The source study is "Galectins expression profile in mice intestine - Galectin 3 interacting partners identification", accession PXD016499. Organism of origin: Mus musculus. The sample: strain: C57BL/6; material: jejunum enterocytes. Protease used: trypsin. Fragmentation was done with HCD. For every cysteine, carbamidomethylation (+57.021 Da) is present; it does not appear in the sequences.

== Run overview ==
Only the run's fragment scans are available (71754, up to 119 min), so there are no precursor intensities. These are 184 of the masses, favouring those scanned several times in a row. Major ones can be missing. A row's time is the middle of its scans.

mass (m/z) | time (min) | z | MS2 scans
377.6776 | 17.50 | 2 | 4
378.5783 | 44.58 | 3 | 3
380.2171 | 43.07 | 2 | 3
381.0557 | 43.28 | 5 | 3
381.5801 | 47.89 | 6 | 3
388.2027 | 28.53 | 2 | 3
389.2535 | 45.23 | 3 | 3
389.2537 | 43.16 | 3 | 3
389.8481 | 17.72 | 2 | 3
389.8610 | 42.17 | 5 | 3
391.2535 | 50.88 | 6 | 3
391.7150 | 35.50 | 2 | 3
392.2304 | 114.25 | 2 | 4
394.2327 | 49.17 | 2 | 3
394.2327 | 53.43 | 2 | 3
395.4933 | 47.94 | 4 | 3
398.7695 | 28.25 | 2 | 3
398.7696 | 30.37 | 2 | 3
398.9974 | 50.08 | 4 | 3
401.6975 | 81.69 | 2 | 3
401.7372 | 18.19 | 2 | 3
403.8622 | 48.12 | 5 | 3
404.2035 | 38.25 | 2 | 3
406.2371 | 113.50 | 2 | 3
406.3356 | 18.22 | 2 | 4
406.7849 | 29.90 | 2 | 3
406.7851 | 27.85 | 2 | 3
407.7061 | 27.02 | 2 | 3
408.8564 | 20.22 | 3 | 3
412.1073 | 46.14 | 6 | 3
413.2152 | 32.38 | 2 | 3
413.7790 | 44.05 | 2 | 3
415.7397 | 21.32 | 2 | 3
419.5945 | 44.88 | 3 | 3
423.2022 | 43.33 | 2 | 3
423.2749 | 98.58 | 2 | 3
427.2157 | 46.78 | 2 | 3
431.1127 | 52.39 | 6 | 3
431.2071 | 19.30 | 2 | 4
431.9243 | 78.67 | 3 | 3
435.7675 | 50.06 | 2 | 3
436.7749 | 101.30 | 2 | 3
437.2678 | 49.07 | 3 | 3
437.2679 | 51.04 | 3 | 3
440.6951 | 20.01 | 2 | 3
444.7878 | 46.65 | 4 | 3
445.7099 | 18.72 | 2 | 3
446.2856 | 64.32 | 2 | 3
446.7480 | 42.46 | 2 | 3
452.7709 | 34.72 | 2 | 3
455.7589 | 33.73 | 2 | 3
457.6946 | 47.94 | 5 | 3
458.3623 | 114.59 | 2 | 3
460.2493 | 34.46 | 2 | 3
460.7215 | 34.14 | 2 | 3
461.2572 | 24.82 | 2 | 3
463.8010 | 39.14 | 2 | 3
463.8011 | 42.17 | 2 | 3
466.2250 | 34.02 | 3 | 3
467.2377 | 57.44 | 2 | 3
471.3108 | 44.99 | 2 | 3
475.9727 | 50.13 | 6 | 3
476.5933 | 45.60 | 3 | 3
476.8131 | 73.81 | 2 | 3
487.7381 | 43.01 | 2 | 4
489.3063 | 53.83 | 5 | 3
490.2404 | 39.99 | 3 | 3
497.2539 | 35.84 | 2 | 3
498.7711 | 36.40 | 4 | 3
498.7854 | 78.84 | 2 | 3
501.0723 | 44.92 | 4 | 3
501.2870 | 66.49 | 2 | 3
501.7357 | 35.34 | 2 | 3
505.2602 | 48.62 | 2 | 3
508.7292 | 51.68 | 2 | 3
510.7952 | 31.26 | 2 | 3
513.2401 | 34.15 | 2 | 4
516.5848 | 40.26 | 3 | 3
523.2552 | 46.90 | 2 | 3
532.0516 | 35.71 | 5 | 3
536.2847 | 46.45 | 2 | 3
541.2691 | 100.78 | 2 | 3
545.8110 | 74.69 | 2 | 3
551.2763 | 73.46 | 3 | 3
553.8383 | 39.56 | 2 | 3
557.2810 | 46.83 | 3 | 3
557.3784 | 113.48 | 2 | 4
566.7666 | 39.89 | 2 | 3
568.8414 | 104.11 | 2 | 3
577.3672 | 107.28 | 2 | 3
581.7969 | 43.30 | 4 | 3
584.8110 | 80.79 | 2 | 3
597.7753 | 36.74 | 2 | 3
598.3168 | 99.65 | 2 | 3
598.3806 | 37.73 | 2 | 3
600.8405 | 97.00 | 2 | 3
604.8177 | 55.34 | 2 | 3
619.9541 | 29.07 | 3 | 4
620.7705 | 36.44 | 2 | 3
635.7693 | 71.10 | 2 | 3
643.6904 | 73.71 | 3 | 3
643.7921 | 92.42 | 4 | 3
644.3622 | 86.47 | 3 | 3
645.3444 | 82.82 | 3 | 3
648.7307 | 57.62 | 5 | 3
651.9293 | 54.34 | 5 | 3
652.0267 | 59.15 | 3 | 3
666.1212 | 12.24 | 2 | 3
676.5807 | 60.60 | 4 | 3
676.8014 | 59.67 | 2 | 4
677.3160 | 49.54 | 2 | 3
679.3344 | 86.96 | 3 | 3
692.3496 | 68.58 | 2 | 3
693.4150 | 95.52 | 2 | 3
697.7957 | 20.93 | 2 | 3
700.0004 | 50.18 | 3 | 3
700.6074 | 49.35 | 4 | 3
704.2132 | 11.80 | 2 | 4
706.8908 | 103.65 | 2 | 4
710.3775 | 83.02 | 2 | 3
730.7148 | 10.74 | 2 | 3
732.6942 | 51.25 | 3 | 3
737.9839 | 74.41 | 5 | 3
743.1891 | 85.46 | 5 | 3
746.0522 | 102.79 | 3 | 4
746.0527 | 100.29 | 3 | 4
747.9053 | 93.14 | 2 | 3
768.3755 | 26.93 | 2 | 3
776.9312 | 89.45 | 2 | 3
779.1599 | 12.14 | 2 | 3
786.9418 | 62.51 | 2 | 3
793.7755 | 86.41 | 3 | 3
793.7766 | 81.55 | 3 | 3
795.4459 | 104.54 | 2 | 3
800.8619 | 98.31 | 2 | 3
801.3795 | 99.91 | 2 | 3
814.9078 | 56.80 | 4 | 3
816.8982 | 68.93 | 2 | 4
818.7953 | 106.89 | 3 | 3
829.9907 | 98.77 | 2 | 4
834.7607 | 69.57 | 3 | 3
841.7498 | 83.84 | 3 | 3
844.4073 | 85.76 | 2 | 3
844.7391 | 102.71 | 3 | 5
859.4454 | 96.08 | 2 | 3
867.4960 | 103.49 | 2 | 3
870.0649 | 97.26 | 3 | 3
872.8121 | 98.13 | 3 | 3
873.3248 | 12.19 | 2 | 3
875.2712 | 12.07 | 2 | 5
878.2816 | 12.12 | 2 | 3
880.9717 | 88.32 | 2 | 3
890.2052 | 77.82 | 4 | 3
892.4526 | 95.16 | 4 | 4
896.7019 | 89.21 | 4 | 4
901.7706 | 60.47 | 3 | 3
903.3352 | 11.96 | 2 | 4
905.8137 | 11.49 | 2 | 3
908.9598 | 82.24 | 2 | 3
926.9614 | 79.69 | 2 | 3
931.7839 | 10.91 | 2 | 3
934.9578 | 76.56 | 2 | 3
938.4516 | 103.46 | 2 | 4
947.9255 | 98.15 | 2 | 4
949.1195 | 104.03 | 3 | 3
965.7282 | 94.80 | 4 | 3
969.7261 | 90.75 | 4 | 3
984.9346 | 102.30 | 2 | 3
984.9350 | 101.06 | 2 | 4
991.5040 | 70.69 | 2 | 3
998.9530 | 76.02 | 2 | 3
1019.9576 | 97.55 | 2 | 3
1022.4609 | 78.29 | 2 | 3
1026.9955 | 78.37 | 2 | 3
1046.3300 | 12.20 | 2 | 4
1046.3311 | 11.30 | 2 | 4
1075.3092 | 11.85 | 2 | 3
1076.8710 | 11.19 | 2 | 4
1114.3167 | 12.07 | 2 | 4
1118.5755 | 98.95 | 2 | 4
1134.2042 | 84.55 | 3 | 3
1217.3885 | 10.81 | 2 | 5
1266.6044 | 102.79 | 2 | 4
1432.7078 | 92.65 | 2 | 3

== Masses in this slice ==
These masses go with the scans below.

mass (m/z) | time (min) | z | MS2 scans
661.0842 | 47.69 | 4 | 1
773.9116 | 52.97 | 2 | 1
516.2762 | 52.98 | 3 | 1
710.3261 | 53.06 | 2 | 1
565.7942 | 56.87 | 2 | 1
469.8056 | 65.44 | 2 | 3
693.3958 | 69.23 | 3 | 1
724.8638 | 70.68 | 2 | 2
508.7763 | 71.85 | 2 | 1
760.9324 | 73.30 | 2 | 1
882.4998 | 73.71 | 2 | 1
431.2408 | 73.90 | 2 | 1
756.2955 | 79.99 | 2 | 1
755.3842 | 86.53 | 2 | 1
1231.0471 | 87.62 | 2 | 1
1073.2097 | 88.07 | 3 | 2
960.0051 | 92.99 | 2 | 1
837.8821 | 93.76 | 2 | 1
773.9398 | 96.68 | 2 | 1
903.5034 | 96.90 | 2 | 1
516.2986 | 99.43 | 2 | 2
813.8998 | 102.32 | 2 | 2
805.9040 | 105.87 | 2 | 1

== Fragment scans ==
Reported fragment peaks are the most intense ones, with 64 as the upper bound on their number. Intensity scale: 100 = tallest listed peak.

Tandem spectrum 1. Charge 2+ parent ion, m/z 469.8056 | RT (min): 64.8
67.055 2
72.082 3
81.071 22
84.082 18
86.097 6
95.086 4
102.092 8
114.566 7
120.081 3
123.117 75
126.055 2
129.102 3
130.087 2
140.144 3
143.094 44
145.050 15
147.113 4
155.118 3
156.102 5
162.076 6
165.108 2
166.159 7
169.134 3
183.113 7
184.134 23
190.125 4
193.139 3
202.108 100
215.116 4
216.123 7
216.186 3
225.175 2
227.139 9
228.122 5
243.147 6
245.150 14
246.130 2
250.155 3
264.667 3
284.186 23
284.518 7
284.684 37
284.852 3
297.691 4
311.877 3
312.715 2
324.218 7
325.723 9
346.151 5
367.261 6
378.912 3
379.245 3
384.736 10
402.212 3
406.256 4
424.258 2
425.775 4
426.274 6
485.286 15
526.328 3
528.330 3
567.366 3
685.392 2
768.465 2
Putative peptide: unknown

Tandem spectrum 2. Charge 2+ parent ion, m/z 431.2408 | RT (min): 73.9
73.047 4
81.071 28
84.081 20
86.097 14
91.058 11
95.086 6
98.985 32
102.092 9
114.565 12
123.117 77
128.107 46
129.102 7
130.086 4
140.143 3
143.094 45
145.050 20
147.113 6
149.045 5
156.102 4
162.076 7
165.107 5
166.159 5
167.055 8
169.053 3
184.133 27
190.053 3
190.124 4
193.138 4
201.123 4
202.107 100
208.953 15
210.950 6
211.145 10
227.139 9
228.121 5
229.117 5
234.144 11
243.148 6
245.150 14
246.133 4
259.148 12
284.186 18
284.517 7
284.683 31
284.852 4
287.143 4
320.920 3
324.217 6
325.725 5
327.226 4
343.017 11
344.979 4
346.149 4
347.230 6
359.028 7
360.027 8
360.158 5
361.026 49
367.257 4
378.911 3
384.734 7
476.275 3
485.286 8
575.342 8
Putative peptide: (+42.01)-LMVELSK
Conf.: 40%
Next best: another sequence or form (confidence 60%)
Peak labels: {"imm(K-NH3)": 84.081, "imm(L/I)": 86.097, "a(1)+": 128.107, "y(1)-H2O+": 129.102, "y(1)-NH3+": 130.086, "y(1)+": 147.113, "b(1)+": 156.102, "y(2)+": 234.144, "a(2)+": 259.148, "b(2)+": 287.143, "y(3)+": 347.230, "y(4)+": 476.275, "y(5)+": 575.342}

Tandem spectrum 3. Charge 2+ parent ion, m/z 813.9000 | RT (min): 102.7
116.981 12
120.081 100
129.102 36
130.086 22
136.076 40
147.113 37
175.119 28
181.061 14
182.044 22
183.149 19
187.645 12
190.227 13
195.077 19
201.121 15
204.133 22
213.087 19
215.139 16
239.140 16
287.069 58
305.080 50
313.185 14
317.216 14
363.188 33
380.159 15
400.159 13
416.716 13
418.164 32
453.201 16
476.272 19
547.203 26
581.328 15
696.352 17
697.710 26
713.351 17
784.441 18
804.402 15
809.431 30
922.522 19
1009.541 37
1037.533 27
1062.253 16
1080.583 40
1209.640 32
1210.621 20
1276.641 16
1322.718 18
Putative peptide: (+42.01)-DM(+15.99)LEASILDTYLGK
Conf.: 75%
Next best: another sequence or form (confidence 25%)
Peak labels: {"y(1)-H2O+": 129.102, "y(1)-NH3+": 130.086, "imm(Y)": 136.076, "y(1)+": 147.113, "int(SI)": 201.121, "y(2)+": 204.133, "b(2)-H2O+": 287.069, "b(2)+": 305.080, "y(3)+": 317.216, "b(3)-H2O+": 400.159, "b(3)+": 418.164, "b(4)+": 547.203, "y(5)+": 581.328, "y(6)+": 696.352, "y(7)+": 809.431, "y(8)+": 922.522, "y(9)+": 1009.541, "y(10)+": 1080.583, "y(11)+": 1209.640, "y(12)+": 1322.718}

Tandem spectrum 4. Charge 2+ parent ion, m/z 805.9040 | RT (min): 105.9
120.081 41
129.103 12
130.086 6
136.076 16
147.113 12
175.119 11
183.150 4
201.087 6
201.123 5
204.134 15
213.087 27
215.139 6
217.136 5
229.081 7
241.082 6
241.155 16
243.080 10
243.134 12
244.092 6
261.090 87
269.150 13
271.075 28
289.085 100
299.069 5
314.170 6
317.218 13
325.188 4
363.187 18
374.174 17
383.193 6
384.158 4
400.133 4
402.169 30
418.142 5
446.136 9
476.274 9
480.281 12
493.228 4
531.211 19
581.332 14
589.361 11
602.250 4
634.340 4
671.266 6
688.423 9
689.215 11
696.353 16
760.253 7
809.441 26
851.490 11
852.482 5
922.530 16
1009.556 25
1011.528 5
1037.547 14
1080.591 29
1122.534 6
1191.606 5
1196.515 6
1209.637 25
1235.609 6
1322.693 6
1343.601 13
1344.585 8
Putative peptide: (+26.02)-DM(+15.99)LEASILDTYLGK
Conf.: 85%
Next best: another sequence or form (confidence 15%)
Peak labels: {"y(1)-H2O+": 129.103, "y(1)-NH3+": 130.086, "imm(Y)": 136.076, "y(1)+": 147.113, "int(EA)": 201.087, "int(SI)": 201.123, "y(2)+": 204.134, "int(LE-CO)": 215.139, "int(LE)": 243.134, "a(2)+": 261.090, "b(2)-H2O+": 271.075, "b(2)+": 289.085, "int(LEA)": 314.170, "y(3)+": 317.218, "a(3)+": 374.174, "b(3)-H2O+": 384.158, "b(3)+": 402.169, "y(4)+": 480.281, "int(LDTY)": 493.228, "b(4)+": 531.211, "y(5)+": 581.332, "b(5)+": 602.250, "b(6)-H2O+": 671.266, "y(6)+": 696.353, "y(7)+": 809.441, "y(8)+": 922.530, "y(9)+": 1009.556, "y(10)+": 1080.591, "y(11)+": 1209.637}

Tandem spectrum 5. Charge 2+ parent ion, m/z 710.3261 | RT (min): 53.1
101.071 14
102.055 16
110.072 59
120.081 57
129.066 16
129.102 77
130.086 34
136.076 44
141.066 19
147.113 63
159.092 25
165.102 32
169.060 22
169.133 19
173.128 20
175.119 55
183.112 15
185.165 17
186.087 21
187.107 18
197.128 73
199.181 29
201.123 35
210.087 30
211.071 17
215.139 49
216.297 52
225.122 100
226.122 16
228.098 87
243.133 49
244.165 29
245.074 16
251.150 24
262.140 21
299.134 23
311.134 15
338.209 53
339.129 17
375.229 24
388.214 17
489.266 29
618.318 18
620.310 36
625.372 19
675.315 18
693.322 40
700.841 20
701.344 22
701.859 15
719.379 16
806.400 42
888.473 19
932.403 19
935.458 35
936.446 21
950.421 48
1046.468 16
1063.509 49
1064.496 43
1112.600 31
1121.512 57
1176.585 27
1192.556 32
Putative peptide: (+42.01)-ANAGEESVMNLDK
Conf.: 70%
Next best: another sequence or form (confidence 30%)
Peak labels: {"imm(E)": 102.055, "y(1)-H2O+": 129.102, "y(1)-NH3+": 130.086, "y(1)+": 147.113, "b(2)-H2O+": 210.087, "b(2)-NH3+": 211.071, "b(2)+": 228.098, "y(2)+": 262.140, "b(3)+": 299.134, "b(4)-NH3+": 339.129, "y(3)+": 375.229, "y(4)+": 489.266, "y(5)+": 620.310, "y(6)+": 719.379, "y(7)+": 806.400, "y(8)+": 935.458, "y(9)-H2O+": 1046.468, "y(9)+": 1064.496, "y(10)+": 1121.512, "y(11)+": 1192.556}

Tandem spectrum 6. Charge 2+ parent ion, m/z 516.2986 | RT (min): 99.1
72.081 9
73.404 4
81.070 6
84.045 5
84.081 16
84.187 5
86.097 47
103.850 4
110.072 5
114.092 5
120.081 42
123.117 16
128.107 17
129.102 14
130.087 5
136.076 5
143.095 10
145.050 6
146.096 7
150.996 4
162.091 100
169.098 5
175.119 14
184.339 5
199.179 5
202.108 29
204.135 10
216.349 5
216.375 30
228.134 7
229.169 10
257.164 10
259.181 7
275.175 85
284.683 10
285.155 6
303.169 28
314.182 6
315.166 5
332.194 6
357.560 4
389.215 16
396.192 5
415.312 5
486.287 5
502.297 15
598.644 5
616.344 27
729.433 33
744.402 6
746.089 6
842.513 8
Putative peptide: (+26.02)-YLDVVLQR
Conf.: 85%
Next best: another sequence or form (confidence 15%)
Peak labels: {"imm(V)": 72.081, "imm(Q-NH3)": 84.045, "imm(L/I)": 86.097, "imm(Y)": 136.076, "a(1)+": 162.091, "y(1)+": 175.119, "a(2)+": 275.175, "b(2)-H2O+": 285.155, "b(2)+": 303.169, "b(5)+": 616.344, "b(6)+": 729.433, "y(7)+": 842.513}

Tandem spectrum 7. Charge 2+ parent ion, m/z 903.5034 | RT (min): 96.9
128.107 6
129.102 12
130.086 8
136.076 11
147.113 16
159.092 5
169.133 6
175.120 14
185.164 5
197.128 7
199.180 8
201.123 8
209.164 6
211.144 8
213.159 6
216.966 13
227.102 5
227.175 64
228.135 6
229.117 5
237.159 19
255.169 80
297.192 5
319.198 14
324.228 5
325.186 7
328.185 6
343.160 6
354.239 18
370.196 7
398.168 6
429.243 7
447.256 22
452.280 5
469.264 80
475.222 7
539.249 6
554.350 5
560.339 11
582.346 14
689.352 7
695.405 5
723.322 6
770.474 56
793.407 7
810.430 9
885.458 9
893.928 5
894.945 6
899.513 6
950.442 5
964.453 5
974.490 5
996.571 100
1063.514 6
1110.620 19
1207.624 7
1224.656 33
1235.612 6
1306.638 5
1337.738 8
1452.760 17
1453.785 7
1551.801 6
Putative peptide: (+42.01)-VLVDINNPEPLIQTAK
Conf.: 85%
Next best: another sequence or form (confidence 15%)
Peak labels: {"y(1)-H2O+": 129.102, "y(1)-NH3+": 130.086, "y(1)+": 147.113, "int(LV-CO)": 185.164, "y(2)-NH3+": 201.123, "int(PL)": 211.144, "int(LV)": 213.159, "int(PE)": 227.102, "a(2)+": 227.175, "int(IN)": 228.135, "int(DI)": 229.117, "b(2)-H2O+": 237.159, "b(2)+": 255.169, "y(3)+": 319.198, "int(PLI)": 324.228, "int(LVD)": 328.185, "int(DIN)": 343.160, "b(3)+": 354.239, "y(4)-H2O+": 429.243, "y(4)+": 447.256, "b(4)+": 469.264, "a(5)+": 554.350, "y(5)+": 560.339, "b(5)+": 582.346, "y(7)+": 770.474, "b(7)-NH3+": 793.407, "b(7)+": 810.430, "y(8)+": 899.513, "y(9)+": 996.571, "y(10)+": 1110.620, "y(11)-NH3+": 1207.624, "y(11)+": 1224.656, "y(12)+": 1337.738, "y(13)+": 1452.760}

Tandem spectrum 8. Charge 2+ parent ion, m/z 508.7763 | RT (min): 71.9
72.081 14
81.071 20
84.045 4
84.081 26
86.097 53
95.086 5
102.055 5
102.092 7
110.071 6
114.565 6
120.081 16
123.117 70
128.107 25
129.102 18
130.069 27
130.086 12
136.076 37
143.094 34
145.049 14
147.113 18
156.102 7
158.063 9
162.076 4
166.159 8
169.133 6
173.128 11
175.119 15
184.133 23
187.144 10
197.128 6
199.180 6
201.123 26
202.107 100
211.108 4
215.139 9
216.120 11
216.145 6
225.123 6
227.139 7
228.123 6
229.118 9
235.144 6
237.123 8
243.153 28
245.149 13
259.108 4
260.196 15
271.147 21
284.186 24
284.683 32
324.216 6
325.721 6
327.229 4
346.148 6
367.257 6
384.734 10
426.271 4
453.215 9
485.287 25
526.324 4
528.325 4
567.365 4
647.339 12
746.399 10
Putative peptide: (+26.02)-MLVSGAGDIK
Conf.: 70%
Next best: another sequence or form (confidence 30%)
Peak labels: {"imm(V)": 72.081, "imm(K-NH3)": 84.081, "imm(L/I)": 86.097, "y(1)-H2O+": 129.102, "a(1)+": 130.069, "y(1)-NH3+": 130.086, "y(1)+": 147.113, "b(1)+": 158.063, "a(2)+": 243.153, "y(2)+": 260.196, "b(2)+": 271.147, "y(7)+": 647.339, "y(8)+": 746.399}

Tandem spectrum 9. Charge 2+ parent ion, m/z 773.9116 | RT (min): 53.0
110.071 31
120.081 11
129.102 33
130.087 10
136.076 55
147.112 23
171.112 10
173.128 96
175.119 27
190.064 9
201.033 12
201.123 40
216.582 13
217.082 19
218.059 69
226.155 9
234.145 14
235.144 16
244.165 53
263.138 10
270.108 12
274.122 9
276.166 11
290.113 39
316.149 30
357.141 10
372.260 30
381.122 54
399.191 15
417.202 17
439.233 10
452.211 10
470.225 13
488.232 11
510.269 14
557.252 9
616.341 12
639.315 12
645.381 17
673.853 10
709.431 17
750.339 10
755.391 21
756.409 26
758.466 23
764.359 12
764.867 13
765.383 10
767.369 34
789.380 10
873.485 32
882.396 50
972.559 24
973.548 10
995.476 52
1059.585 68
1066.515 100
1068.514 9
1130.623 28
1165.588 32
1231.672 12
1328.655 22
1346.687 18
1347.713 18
Putative peptide: SLDTASVDLCIKPK
Conf.: 99%
Next best: none in contention
Peak labels: {"y(1)-H2O+": 129.102, "y(1)-NH3+": 130.087, "y(1)+": 147.112, "a(2)+": 173.128, "b(2)+": 201.123, "y(2)-H2O+": 226.155, "y(2)+": 244.165, "b(3)+": 316.149, "y(3)+": 372.260, "b(4)-H2O+": 399.191, "b(4)+": 417.202, "b(5)-H2O+": 470.225, "b(5)+": 488.232, "b(6)-H2O+": 557.252, "y(11)++": 616.341, "y(5)+": 645.381, "y(12)++": 673.853, "y(6)+": 758.466, "y(7)+": 873.485, "y(8)+": 972.559, "y(9)+": 1059.585, "y(10)+": 1130.623, "y(11)+": 1231.672, "y(12)+": 1346.687}
Probable second peptide in the scan: GCYVALDQEAYTR, charge 2, m/z 773.35; its peaks: y(1)+ 175.119, b(2)+ 218.059, y(2)+ 276.166, b(3)+ 381.122, y(3)+ 439.233, y(4)+ 510.269, y(6)+ 767.369, y(7)+ 882.396, y(8)+ 995.476, y(9)+ 1066.515, y(10)+ 1165.588, y(11)+ 1328.655

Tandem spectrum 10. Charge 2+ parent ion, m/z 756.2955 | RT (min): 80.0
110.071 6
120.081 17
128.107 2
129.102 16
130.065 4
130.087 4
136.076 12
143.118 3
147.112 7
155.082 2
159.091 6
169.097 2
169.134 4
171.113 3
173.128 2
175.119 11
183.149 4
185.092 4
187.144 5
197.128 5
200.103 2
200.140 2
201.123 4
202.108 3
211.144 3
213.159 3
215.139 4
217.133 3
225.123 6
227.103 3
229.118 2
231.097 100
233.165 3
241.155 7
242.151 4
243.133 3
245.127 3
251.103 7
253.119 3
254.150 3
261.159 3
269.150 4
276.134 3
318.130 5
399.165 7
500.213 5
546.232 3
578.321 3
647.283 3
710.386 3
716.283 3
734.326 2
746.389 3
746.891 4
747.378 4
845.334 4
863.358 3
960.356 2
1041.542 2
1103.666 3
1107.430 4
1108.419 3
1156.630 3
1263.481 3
Putative peptide: FPWDTSEEDSSPD
Conf.: 99%
Next best: none in contention
Peak labels: {"imm(F)": 120.081, "imm(W)": 159.091, "int(SP)": 185.092, "a(2)+": 217.133, "y(2)+": 231.097, "b(2)+": 245.127, "y(3)+": 318.130, "int(PWD)": 399.165, "int(PWDT)": 500.213, "b(4)+": 546.232, "b(5)+": 647.283, "b(6)+": 734.326, "b(7)+": 863.358, "b(9)+": 1107.430, "b(11)-H2O+": 1263.481}

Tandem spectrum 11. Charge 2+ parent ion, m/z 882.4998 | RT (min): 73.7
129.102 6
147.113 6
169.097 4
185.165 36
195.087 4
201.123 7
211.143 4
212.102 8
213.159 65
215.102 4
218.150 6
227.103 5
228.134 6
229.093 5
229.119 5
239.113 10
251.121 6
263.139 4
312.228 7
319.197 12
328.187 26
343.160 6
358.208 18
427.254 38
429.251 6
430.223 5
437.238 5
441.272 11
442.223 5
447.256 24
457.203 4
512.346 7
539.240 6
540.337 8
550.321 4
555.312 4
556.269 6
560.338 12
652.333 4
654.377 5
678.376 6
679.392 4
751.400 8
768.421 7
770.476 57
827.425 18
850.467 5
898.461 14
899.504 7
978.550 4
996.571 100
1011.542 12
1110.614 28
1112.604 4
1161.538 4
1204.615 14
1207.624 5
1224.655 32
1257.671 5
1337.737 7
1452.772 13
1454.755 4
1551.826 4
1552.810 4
Compared with scan 7, the neutral mass is about 42.01 Da lighter. Recurring here: scan 7's y(4)+, y(5)+, y(7)+, y(9)+, y(10)+, y(11)+, y(12)+ and y(13)+. Moved by the same mass: that scan's b(2)+ to 213.159, b(3)+ to 312.228, b(4)+ to 427.254, b(5)+ to 540.337, b(7)+ to 768.421.
Putative peptide: VLVDINNPEPLIQTAK
Conf.: 99%
Next best: none in contention
Peak labels: {"y(1)-H2O+": 129.102, "y(1)+": 147.113, "a(2)+": 185.165, "y(2)-NH3+": 201.123, "int(PL)": 211.143, "int(NP)": 212.102, "b(2)+": 213.159, "int(VD)": 215.102, "y(2)+": 218.150, "int(PE)": 227.103, "int(IN)": 228.134, "int(NN)": 229.093, "int(DI)": 229.119, "b(3)+": 312.228, "y(3)+": 319.197, "int(LVD)": 328.187, "int(DIN)": 343.160, "b(4)+": 427.254, "int(PEPL)": 437.238, "int(LVDI)": 441.272, "y(4)+": 447.256, "int(DINN)": 457.203, "a(5)+": 512.346, "b(5)+": 540.337, "int(PEPLI)": 550.321, "y(5)+": 560.338, "b(6)+": 654.377, "int(PEPLIQ)": 678.376, "b(7)-NH3+": 751.400, "b(7)+": 768.421, "y(7)+": 770.476, "y(9)+": 996.571, "y(10)+": 1110.614, "y(11)-NH3+": 1207.624, "y(11)+": 1224.655, "y(12)+": 1337.737, "y(13)+": 1452.772, "y(14)+": 1551.826}

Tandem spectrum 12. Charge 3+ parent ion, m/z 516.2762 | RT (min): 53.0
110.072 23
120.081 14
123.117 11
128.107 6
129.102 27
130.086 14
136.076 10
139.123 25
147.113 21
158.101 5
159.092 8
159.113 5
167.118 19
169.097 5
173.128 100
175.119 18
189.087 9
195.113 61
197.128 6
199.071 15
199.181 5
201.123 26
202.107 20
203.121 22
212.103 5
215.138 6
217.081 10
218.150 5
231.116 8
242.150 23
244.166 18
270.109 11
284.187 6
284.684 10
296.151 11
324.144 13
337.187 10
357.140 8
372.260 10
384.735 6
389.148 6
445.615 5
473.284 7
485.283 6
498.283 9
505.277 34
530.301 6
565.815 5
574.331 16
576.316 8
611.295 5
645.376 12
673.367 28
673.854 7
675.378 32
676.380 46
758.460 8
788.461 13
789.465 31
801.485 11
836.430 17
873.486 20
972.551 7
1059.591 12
The same neutral mass as scan 9, in a different charge state and at about the same time. Recurring here: scan 9's y(2)+, y(3)+, y(5)+, y(6)+, y(7)+, y(8)+, y(9)+ and y(12)++.
Putative peptide: SLDTASVDLCIKPK
Conf.: 99%
Next best: none in contention
Peak labels: {"y(1)-H2O+": 129.102, "y(1)-NH3+": 130.086, "y(1)+": 147.113, "a(2)+": 173.128, "b(2)+": 201.123, "y(2)+": 244.166, "y(3)+": 372.260, "int(DLC)": 389.148, "y(9)++": 530.301, "y(10)++": 565.815, "y(5)+": 645.376, "y(12)++": 673.854, "y(6)+": 758.460, "y(7)+": 873.486, "y(8)+": 972.551, "y(9)+": 1059.591}

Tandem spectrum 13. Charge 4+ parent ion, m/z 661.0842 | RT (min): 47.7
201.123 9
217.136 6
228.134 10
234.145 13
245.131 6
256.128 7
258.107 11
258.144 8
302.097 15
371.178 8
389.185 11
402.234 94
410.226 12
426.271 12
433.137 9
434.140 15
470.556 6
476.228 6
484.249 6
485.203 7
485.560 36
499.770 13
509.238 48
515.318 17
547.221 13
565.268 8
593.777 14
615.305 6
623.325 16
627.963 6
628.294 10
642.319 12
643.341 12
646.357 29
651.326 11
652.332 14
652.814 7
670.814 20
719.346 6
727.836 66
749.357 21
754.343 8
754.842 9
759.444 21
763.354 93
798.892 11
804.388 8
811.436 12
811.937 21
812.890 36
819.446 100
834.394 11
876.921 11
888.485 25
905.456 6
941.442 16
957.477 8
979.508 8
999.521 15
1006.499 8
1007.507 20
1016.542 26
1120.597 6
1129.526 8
Putative peptide: GRPAPGFHHGDGPGNAVQEIMIPASK picked at isotope +1
Conf.: 90%
Next best: none in contention
Peak labels: {"int(IM-CO)": 217.136, "int(VQ)": 228.134, "y(2)+": 234.145, "int(IM)": 245.131, "int(PAS)": 256.128, "int(QE)": 258.107, "y(4)+": 402.234, "b(15)+++": 485.560, "y(9)-H2O++": 499.770, "b(16)+++": 509.238, "y(5)+": 515.318, "b(11)++": 565.268, "b(12)++": 593.777, "b(19)+++": 627.963, "b(19)+++ M+1": 628.294, "y(6)+": 646.357, "b(14)++": 670.814, "b(15)++": 727.836, "b(16)-H2O++": 754.343, "b(16)-NH3++": 754.842, "y(7)+": 759.444, "b(16)++": 763.354, "b(17)++": 812.890, "b(18)++": 876.921, "y(8)+": 888.485, "b(19)++": 941.442, "b(9)+": 957.477, "y(9)-NH3+": 999.521, "y(9)+": 1016.542, "b(11)+": 1129.526}
Probable second peptide in the scan: ISLGMPVGPNAHK, charge 2, m/z 660.86; its peaks: b(2)+ 201.123, y(6)+ 623.325, y(8)+ 819.446, y(10)+ 1007.507, y(11)+ 1120.597

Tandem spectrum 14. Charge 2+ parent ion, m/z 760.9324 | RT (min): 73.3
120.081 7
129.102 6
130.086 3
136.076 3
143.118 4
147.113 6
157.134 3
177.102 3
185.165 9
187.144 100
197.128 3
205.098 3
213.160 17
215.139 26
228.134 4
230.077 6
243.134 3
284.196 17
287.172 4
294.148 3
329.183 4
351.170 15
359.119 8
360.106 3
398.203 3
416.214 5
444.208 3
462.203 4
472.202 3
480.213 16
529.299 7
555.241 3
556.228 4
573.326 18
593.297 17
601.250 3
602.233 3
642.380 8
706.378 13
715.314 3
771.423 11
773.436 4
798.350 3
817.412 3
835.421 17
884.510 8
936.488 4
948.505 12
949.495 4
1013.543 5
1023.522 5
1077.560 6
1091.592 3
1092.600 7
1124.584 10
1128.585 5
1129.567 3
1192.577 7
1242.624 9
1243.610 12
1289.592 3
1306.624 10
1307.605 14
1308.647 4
Putative peptide: VLAITSYSIPESIK
Conf.: 99%
Next best: none in contention
Peak labels: {"y(1)-H2O+": 129.102, "y(1)-NH3+": 130.086, "imm(Y)": 136.076, "y(1)+": 147.113, "a(2)+": 185.165, "b(2)+": 213.160, "b(3)+": 284.196, "y(5)+": 573.326, "y(7)+": 773.436, "y(8)+": 936.488, "y(9)+": 1023.522, "y(10)+": 1124.584}
Probable second peptide in the scan: TLNDELEIIEGM(+15.99)K, charge 2, m/z 760.88; its peaks: b(2)+ 215.139, y(2)+ 294.148, b(3)+ 329.183, y(3)+ 351.170, b(4)+ 444.208, y(4)+ 480.213, y(5)+ 593.297, y(6)+ 706.378, y(7)+ 835.421, y(8)+ 948.505, y(10)+ 1192.577, y(11)+ 1306.624

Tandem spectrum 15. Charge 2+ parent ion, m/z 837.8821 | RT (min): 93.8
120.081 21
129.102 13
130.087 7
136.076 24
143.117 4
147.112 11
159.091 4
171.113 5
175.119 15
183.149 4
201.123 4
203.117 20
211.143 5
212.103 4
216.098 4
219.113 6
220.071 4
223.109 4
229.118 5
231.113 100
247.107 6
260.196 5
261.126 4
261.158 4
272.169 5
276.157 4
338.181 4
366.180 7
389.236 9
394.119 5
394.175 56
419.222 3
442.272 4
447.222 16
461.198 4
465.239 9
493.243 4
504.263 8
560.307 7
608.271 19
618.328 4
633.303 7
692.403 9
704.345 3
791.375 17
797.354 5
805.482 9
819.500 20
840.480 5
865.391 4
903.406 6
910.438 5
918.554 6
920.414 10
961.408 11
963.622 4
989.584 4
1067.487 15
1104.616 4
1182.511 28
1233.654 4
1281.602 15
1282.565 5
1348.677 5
Putative peptide: (+26.02)-FGYVDFESAEDLEK
Conf.: 90%
Next best: none in contention
Peak labels: {"imm(F)": 120.081, "y(1)-H2O+": 129.102, "y(1)-NH3+": 130.087, "imm(Y)": 136.076, "y(1)+": 147.112, "int(DL-CO)": 201.123, "a(2)+": 203.117, "int(DL)": 229.118, "b(2)+": 231.113, "y(2)+": 276.157, "a(3)+": 366.180, "y(3)+": 389.236, "b(3)+": 394.175, "b(4)+": 493.243, "y(4)+": 504.263, "b(5)+": 608.271, "y(5)+": 633.303, "y(6)+": 704.345, "y(7)+": 791.375, "y(8)+": 920.414, "y(9)+": 1067.487, "y(10)+": 1182.511}

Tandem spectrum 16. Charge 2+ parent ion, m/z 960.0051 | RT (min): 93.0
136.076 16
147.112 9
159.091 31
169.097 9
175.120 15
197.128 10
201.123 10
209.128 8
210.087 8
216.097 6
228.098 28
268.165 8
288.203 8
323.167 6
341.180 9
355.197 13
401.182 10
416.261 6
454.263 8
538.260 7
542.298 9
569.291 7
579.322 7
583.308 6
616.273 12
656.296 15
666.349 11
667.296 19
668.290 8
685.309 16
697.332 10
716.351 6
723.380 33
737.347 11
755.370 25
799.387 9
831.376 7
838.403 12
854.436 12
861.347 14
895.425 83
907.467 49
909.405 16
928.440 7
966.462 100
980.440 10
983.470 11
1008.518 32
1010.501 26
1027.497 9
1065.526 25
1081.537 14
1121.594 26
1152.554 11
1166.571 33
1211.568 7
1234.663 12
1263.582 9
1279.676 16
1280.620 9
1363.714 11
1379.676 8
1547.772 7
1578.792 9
Putative peptide: (+42.01)-ANLGGTEILTPLCNIYK
Conf.: 80%
Next best: another sequence or form (confidence 20%)
Peak labels: {"imm(Y)": 136.076, "y(1)+": 147.112, "b(2)-H2O+": 210.087, "int(GGT)": 216.097, "b(2)+": 228.098, "b(3)-H2O+": 323.167, "b(3)+": 341.180, "b(6)-H2O+": 538.260, "b(7)-H2O+": 667.296, "b(7)-NH3+": 668.290, "b(7)+": 685.309, "y(5)+": 697.332, "y(7)+": 907.467, "y(8)+": 1008.518, "y(9)+": 1121.594, "y(10)+": 1234.663, "y(11)+": 1363.714, "y(14)+": 1578.792}

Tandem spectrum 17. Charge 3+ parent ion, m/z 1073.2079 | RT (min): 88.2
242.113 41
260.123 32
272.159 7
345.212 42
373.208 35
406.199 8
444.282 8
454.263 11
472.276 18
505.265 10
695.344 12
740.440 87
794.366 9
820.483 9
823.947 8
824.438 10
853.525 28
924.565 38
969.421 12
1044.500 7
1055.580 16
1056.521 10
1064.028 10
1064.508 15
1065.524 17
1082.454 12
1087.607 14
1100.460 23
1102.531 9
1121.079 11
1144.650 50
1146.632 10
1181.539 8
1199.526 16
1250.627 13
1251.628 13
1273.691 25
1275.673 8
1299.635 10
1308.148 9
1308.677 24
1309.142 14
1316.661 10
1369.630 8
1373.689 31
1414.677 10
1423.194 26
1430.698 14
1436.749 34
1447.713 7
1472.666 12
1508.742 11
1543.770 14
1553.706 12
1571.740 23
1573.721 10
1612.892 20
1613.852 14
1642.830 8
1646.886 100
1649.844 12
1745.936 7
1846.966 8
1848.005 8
Putative peptide: TTGIVMDSGDGVTHTVPIYEGYAFPHAILR
Conf.: 40%
Next best: another sequence or form (confidence 60%)
Peak labels: {"b(3)-H2O+": 242.113, "b(3)+": 260.123, "int(TGI)": 272.159, "y(6)-NH3++": 345.212, "b(4)+": 373.208, "int(IYE)": 406.199, "a(5)+": 444.282, "b(5)-H2O+": 454.263, "b(5)+": 472.276, "y(14)++": 823.947, "y(9)+": 1087.607, "y(20)++": 1121.079, "y(23)++": 1250.627, "y(11)+": 1273.691, "y(24)-NH3++": 1299.635, "y(24)++": 1308.148, "y(25)++": 1373.689, "y(26)-NH3++": 1414.677, "y(26)++": 1423.194, "y(12)+": 1436.749, "b(15)+": 1472.666, "b(16)-H2O+": 1553.706, "b(16)+": 1571.740, "y(14)+": 1646.886, "y(15)+": 1745.936, "y(16)+": 1846.966}

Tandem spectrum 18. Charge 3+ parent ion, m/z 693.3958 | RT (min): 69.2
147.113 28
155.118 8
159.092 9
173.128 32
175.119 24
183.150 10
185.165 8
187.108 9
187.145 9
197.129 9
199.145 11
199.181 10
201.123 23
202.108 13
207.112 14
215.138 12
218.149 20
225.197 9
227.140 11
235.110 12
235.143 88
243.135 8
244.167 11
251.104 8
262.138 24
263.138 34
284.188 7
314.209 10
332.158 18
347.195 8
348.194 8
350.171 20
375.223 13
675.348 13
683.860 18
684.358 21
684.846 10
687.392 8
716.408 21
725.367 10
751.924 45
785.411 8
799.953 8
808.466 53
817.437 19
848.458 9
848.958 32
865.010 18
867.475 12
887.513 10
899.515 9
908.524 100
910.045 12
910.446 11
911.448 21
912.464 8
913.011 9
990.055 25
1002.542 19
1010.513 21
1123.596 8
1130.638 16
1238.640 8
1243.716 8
Putative peptide: VYSILASTLKDEGKLLEAK
Conf.: 99%
Next best: none in contention
Peak labels: {"y(1)+": 147.113, "int(TL-CO)": 187.145, "int(TL-H2O)": 197.129, "y(2)-NH3+": 201.123, "int(TL)": 215.138, "y(2)+": 218.149, "a(2)+": 235.143, "int(LE)": 243.135, "int(YS)": 251.104, "b(2)+": 263.138, "int(SIL)": 314.209, "b(3)-H2O+": 332.158, "y(3)+": 347.195, "b(3)+": 350.171, "prec-H2O+++": 687.392, "y(13)++": 716.408, "y(14)++": 751.924, "y(15)-NH3++": 799.953, "y(15)++": 808.466, "b(8)-H2O+": 817.437, "y(16)++": 865.010, "y(8)+": 887.513, "y(17)-H2O++": 899.515, "y(17)++": 908.524, "y(18)++": 990.055, "y(9)+": 1002.542, "y(10)+": 1130.638, "y(11)+": 1243.716}

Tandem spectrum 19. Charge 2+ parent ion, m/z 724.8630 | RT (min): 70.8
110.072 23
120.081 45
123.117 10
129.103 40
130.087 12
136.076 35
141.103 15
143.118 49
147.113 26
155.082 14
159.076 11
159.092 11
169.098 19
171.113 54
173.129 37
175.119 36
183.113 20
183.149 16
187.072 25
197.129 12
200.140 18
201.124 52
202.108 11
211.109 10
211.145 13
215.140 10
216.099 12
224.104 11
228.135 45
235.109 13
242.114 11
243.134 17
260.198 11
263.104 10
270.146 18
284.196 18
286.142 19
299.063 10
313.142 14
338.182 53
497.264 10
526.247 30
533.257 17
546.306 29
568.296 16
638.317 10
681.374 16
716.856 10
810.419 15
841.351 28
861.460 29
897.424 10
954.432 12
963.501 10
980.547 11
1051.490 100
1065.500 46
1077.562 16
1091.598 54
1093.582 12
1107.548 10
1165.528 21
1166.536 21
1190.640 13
Putative peptide: AVLNPLCQ(+0.98)VDYR
Conf.: 95%
Next best: none in contention
Peak labels: {"imm(Y)": 136.076, "a(2)+": 143.118, "b(2)+": 171.113, "y(1)+": 175.119, "b(3)+": 284.196, "y(2)+": 338.182, "y(8)++": 526.247, "y(6)+": 841.351, "y(7)+": 954.432, "y(8)+": 1051.490, "y(9)+": 1165.528, "y(9)+ M+1": 1166.536}

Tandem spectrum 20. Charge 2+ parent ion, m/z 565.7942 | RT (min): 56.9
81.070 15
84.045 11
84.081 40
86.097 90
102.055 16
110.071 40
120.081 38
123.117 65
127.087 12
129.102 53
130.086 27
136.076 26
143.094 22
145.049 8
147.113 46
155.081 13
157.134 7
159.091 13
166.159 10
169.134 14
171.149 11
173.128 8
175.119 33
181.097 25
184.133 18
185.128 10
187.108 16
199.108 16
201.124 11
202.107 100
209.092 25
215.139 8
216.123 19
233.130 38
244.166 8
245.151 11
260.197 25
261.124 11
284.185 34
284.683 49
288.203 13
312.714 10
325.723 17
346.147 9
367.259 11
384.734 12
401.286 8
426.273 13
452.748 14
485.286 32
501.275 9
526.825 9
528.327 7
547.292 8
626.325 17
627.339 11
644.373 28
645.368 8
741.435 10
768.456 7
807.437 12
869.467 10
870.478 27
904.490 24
Putative peptide: EPPYGADILR
Conf.: 99%
Next best: none in contention
Peak labels: {"imm(E-H2O)": 84.045, "imm(L/I)": 86.097, "a(1)+": 102.055, "imm(Y)": 136.076, "y(1)+": 175.119, "a(2)+": 199.108, "b(2)-H2O+": 209.092, "y(2)+": 288.203, "y(3)+": 401.286, "y(8)++": 452.748, "y(9)++": 501.275, "y(6)+": 644.373, "y(7)+": 807.437, "y(8)+": 904.490}

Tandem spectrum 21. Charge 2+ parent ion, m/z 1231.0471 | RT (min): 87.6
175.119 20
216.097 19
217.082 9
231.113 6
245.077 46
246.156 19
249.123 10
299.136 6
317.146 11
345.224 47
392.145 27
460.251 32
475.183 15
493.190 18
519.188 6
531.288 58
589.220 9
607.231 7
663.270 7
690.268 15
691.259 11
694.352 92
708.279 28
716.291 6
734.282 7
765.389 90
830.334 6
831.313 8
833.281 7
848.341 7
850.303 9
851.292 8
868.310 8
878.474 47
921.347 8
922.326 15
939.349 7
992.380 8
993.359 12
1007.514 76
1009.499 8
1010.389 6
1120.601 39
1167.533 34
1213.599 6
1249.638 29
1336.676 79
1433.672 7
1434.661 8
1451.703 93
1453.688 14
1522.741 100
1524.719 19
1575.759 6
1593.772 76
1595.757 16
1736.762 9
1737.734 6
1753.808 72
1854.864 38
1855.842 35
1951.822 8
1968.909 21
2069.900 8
Putative peptide: DEFTNTCAADSEIELAYADVAR
Conf.: 99%
Next best: none in contention
Peak labels: {"y(1)+": 175.119, "int(TN)": 216.097, "a(2)+": 217.082, "int(FT-H2O)": 231.113, "b(2)+": 245.077, "y(2)+": 246.156, "int(FT)": 249.123, "int(TNT-H2O)": 299.136, "int(TNT)": 317.146, "y(3)+": 345.224, "b(3)+": 392.145, "y(4)+": 460.251, "b(4)-H2O+": 475.183, "b(4)+": 493.190, "y(5)+": 531.288, "b(5)-H2O+": 589.220, "b(5)+": 607.231, "b(6)-H2O+": 690.268, "b(6)-NH3+": 691.259, "y(6)+": 694.352, "b(6)+": 708.279, "y(7)+": 765.389, "b(7)-H2O+": 850.303, "b(7)-NH3+": 851.292, "b(7)+": 868.310, "y(8)+": 878.474, "b(8)-H2O+": 921.347, "b(8)-NH3+": 922.326, "b(8)+": 939.349, "b(9)-H2O+": 992.380, "b(9)-NH3+": 993.359, "y(9)+": 1007.514, "b(9)+": 1010.389, "y(10)+": 1120.601, "y(11)+": 1249.638, "y(12)+": 1336.676, "y(13)-NH3+": 1434.661, "y(13)+": 1451.703, "y(14)+": 1522.741, "y(15)-H2O+": 1575.759, "y(15)+": 1593.772, "y(16)+": 1753.808, "y(17)+": 1854.864, "y(18)+": 1968.909}

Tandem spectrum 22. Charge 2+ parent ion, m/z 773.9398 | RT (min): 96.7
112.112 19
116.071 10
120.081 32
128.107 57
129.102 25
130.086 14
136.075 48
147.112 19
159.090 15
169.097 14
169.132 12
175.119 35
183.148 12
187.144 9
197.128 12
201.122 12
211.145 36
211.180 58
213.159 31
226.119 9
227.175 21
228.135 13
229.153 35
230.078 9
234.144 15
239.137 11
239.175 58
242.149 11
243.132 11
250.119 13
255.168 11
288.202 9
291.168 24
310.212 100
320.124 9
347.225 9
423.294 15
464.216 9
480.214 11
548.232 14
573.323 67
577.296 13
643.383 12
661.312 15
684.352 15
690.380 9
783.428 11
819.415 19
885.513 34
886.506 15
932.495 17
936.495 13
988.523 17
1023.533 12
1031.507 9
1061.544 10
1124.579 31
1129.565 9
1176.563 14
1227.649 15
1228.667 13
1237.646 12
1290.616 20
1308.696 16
Compared with scan 14, this peptide measures about 26.01 Da heavier. Recurring here: scan 14's y(1)+, y(5)+, y(8)+, y(9)+ and y(10)+. Shifted by that mass: scan 14's b(2)+ to 239.175, b(3)+ to 310.212.
Putative peptide: (+26.02)-VLAITSYSIPESIK
Conf.: 85%
Next best: another sequence or form (confidence 15%)
Peak labels: {"y(1)-H2O+": 129.102, "y(1)-NH3+": 130.086, "imm(Y)": 136.075, "y(1)+": 147.112, "a(2)+": 211.180, "b(2)+": 239.175, "b(3)+": 310.212, "y(3)+": 347.225, "b(4)+": 423.294, "y(5)+": 573.323, "y(8)+": 936.495, "y(9)+": 1023.533, "y(10)+": 1124.579, "y(11)+": 1237.646, "y(12)+": 1308.696}

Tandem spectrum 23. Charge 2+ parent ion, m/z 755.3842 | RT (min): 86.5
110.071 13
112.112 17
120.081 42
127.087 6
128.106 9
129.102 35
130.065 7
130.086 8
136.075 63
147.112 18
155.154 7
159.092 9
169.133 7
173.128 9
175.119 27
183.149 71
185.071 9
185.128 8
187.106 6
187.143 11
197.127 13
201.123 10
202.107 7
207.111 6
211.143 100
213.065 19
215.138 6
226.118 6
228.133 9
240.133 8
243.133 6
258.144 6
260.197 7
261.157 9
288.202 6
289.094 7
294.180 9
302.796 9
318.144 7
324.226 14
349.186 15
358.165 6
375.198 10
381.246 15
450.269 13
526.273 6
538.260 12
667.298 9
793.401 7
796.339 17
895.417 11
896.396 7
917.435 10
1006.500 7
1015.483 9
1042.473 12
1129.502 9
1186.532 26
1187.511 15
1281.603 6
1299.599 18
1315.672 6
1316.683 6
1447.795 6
Putative peptide: (+26.02)-LALGSFVEEYNNK
Conf.: 85%
Next best: another sequence or form (confidence 15%)
Peak labels: {"a(1)+": 112.112, "imm(F)": 120.081, "y(1)-H2O+": 129.102, "y(1)-NH3+": 130.086, "imm(Y)": 136.075, "y(1)+": 147.112, "a(2)+": 183.149, "int(AL)": 185.128, "b(2)+": 211.143, "int(LGS-H2O)": 240.133, "int(LGS)": 258.144, "y(2)+": 261.157, "b(3)+": 324.226, "y(3)-NH3+": 358.165, "y(3)+": 375.198, "b(4)+": 381.246, "b(5)-H2O+": 450.269, "y(4)+": 538.260, "y(5)+": 667.298, "y(6)+": 796.339, "y(7)+": 895.417, "y(8)+": 1042.473, "y(9)+": 1129.502, "y(10)+": 1186.532, "y(11)-H2O+": 1281.603, "y(11)+": 1299.599}

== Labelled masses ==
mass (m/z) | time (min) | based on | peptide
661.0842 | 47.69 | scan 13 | GRPAPGFHHGDGPGNAVQEIMIPASK picked at isotope +1
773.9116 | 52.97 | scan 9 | SLDTASVDLCIKPK
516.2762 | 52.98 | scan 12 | SLDTASVDLCIKPK
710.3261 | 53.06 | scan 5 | (+42.01)-ANAGEESVMNLDK (uncertain)
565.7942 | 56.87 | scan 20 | EPPYGADILR
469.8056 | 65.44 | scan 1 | not assigned
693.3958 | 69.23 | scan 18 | VYSILASTLKDEGKLLEAK
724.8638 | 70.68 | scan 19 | AVLNPLCQ(+0.98)VDYR
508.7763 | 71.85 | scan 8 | (+26.02)-MLVSGAGDIK (uncertain)
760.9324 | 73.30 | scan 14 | VLAITSYSIPESIK
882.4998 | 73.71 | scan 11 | VLVDINNPEPLIQTAK
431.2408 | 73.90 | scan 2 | (+42.01)-LMVELSK (only a guess)
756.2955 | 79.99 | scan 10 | FPWDTSEEDSSPD
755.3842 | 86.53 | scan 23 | (+26.02)-LALGSFVEEYNNK
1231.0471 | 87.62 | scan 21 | DEFTNTCAADSEIELAYADVAR
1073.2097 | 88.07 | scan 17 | TTGIVMDSGDGVTHTVPIYEGYAFPHAILR (only a guess)
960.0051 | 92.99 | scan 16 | (+42.01)-ANLGGTEILTPLCNIYK (uncertain)
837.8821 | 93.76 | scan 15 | (+26.02)-FGYVDFESAEDLEK
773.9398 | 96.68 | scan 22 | (+26.02)-VLAITSYSIPESIK
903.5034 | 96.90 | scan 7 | (+42.01)-VLVDINNPEPLIQTAK
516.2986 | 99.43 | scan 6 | (+26.02)-YLDVVLQR
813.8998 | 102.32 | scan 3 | (+42.01)-DM(+15.99)LEASILDTYLGK (uncertain)
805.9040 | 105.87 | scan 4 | (+26.02)-DM(+15.99)LEASILDTYLGK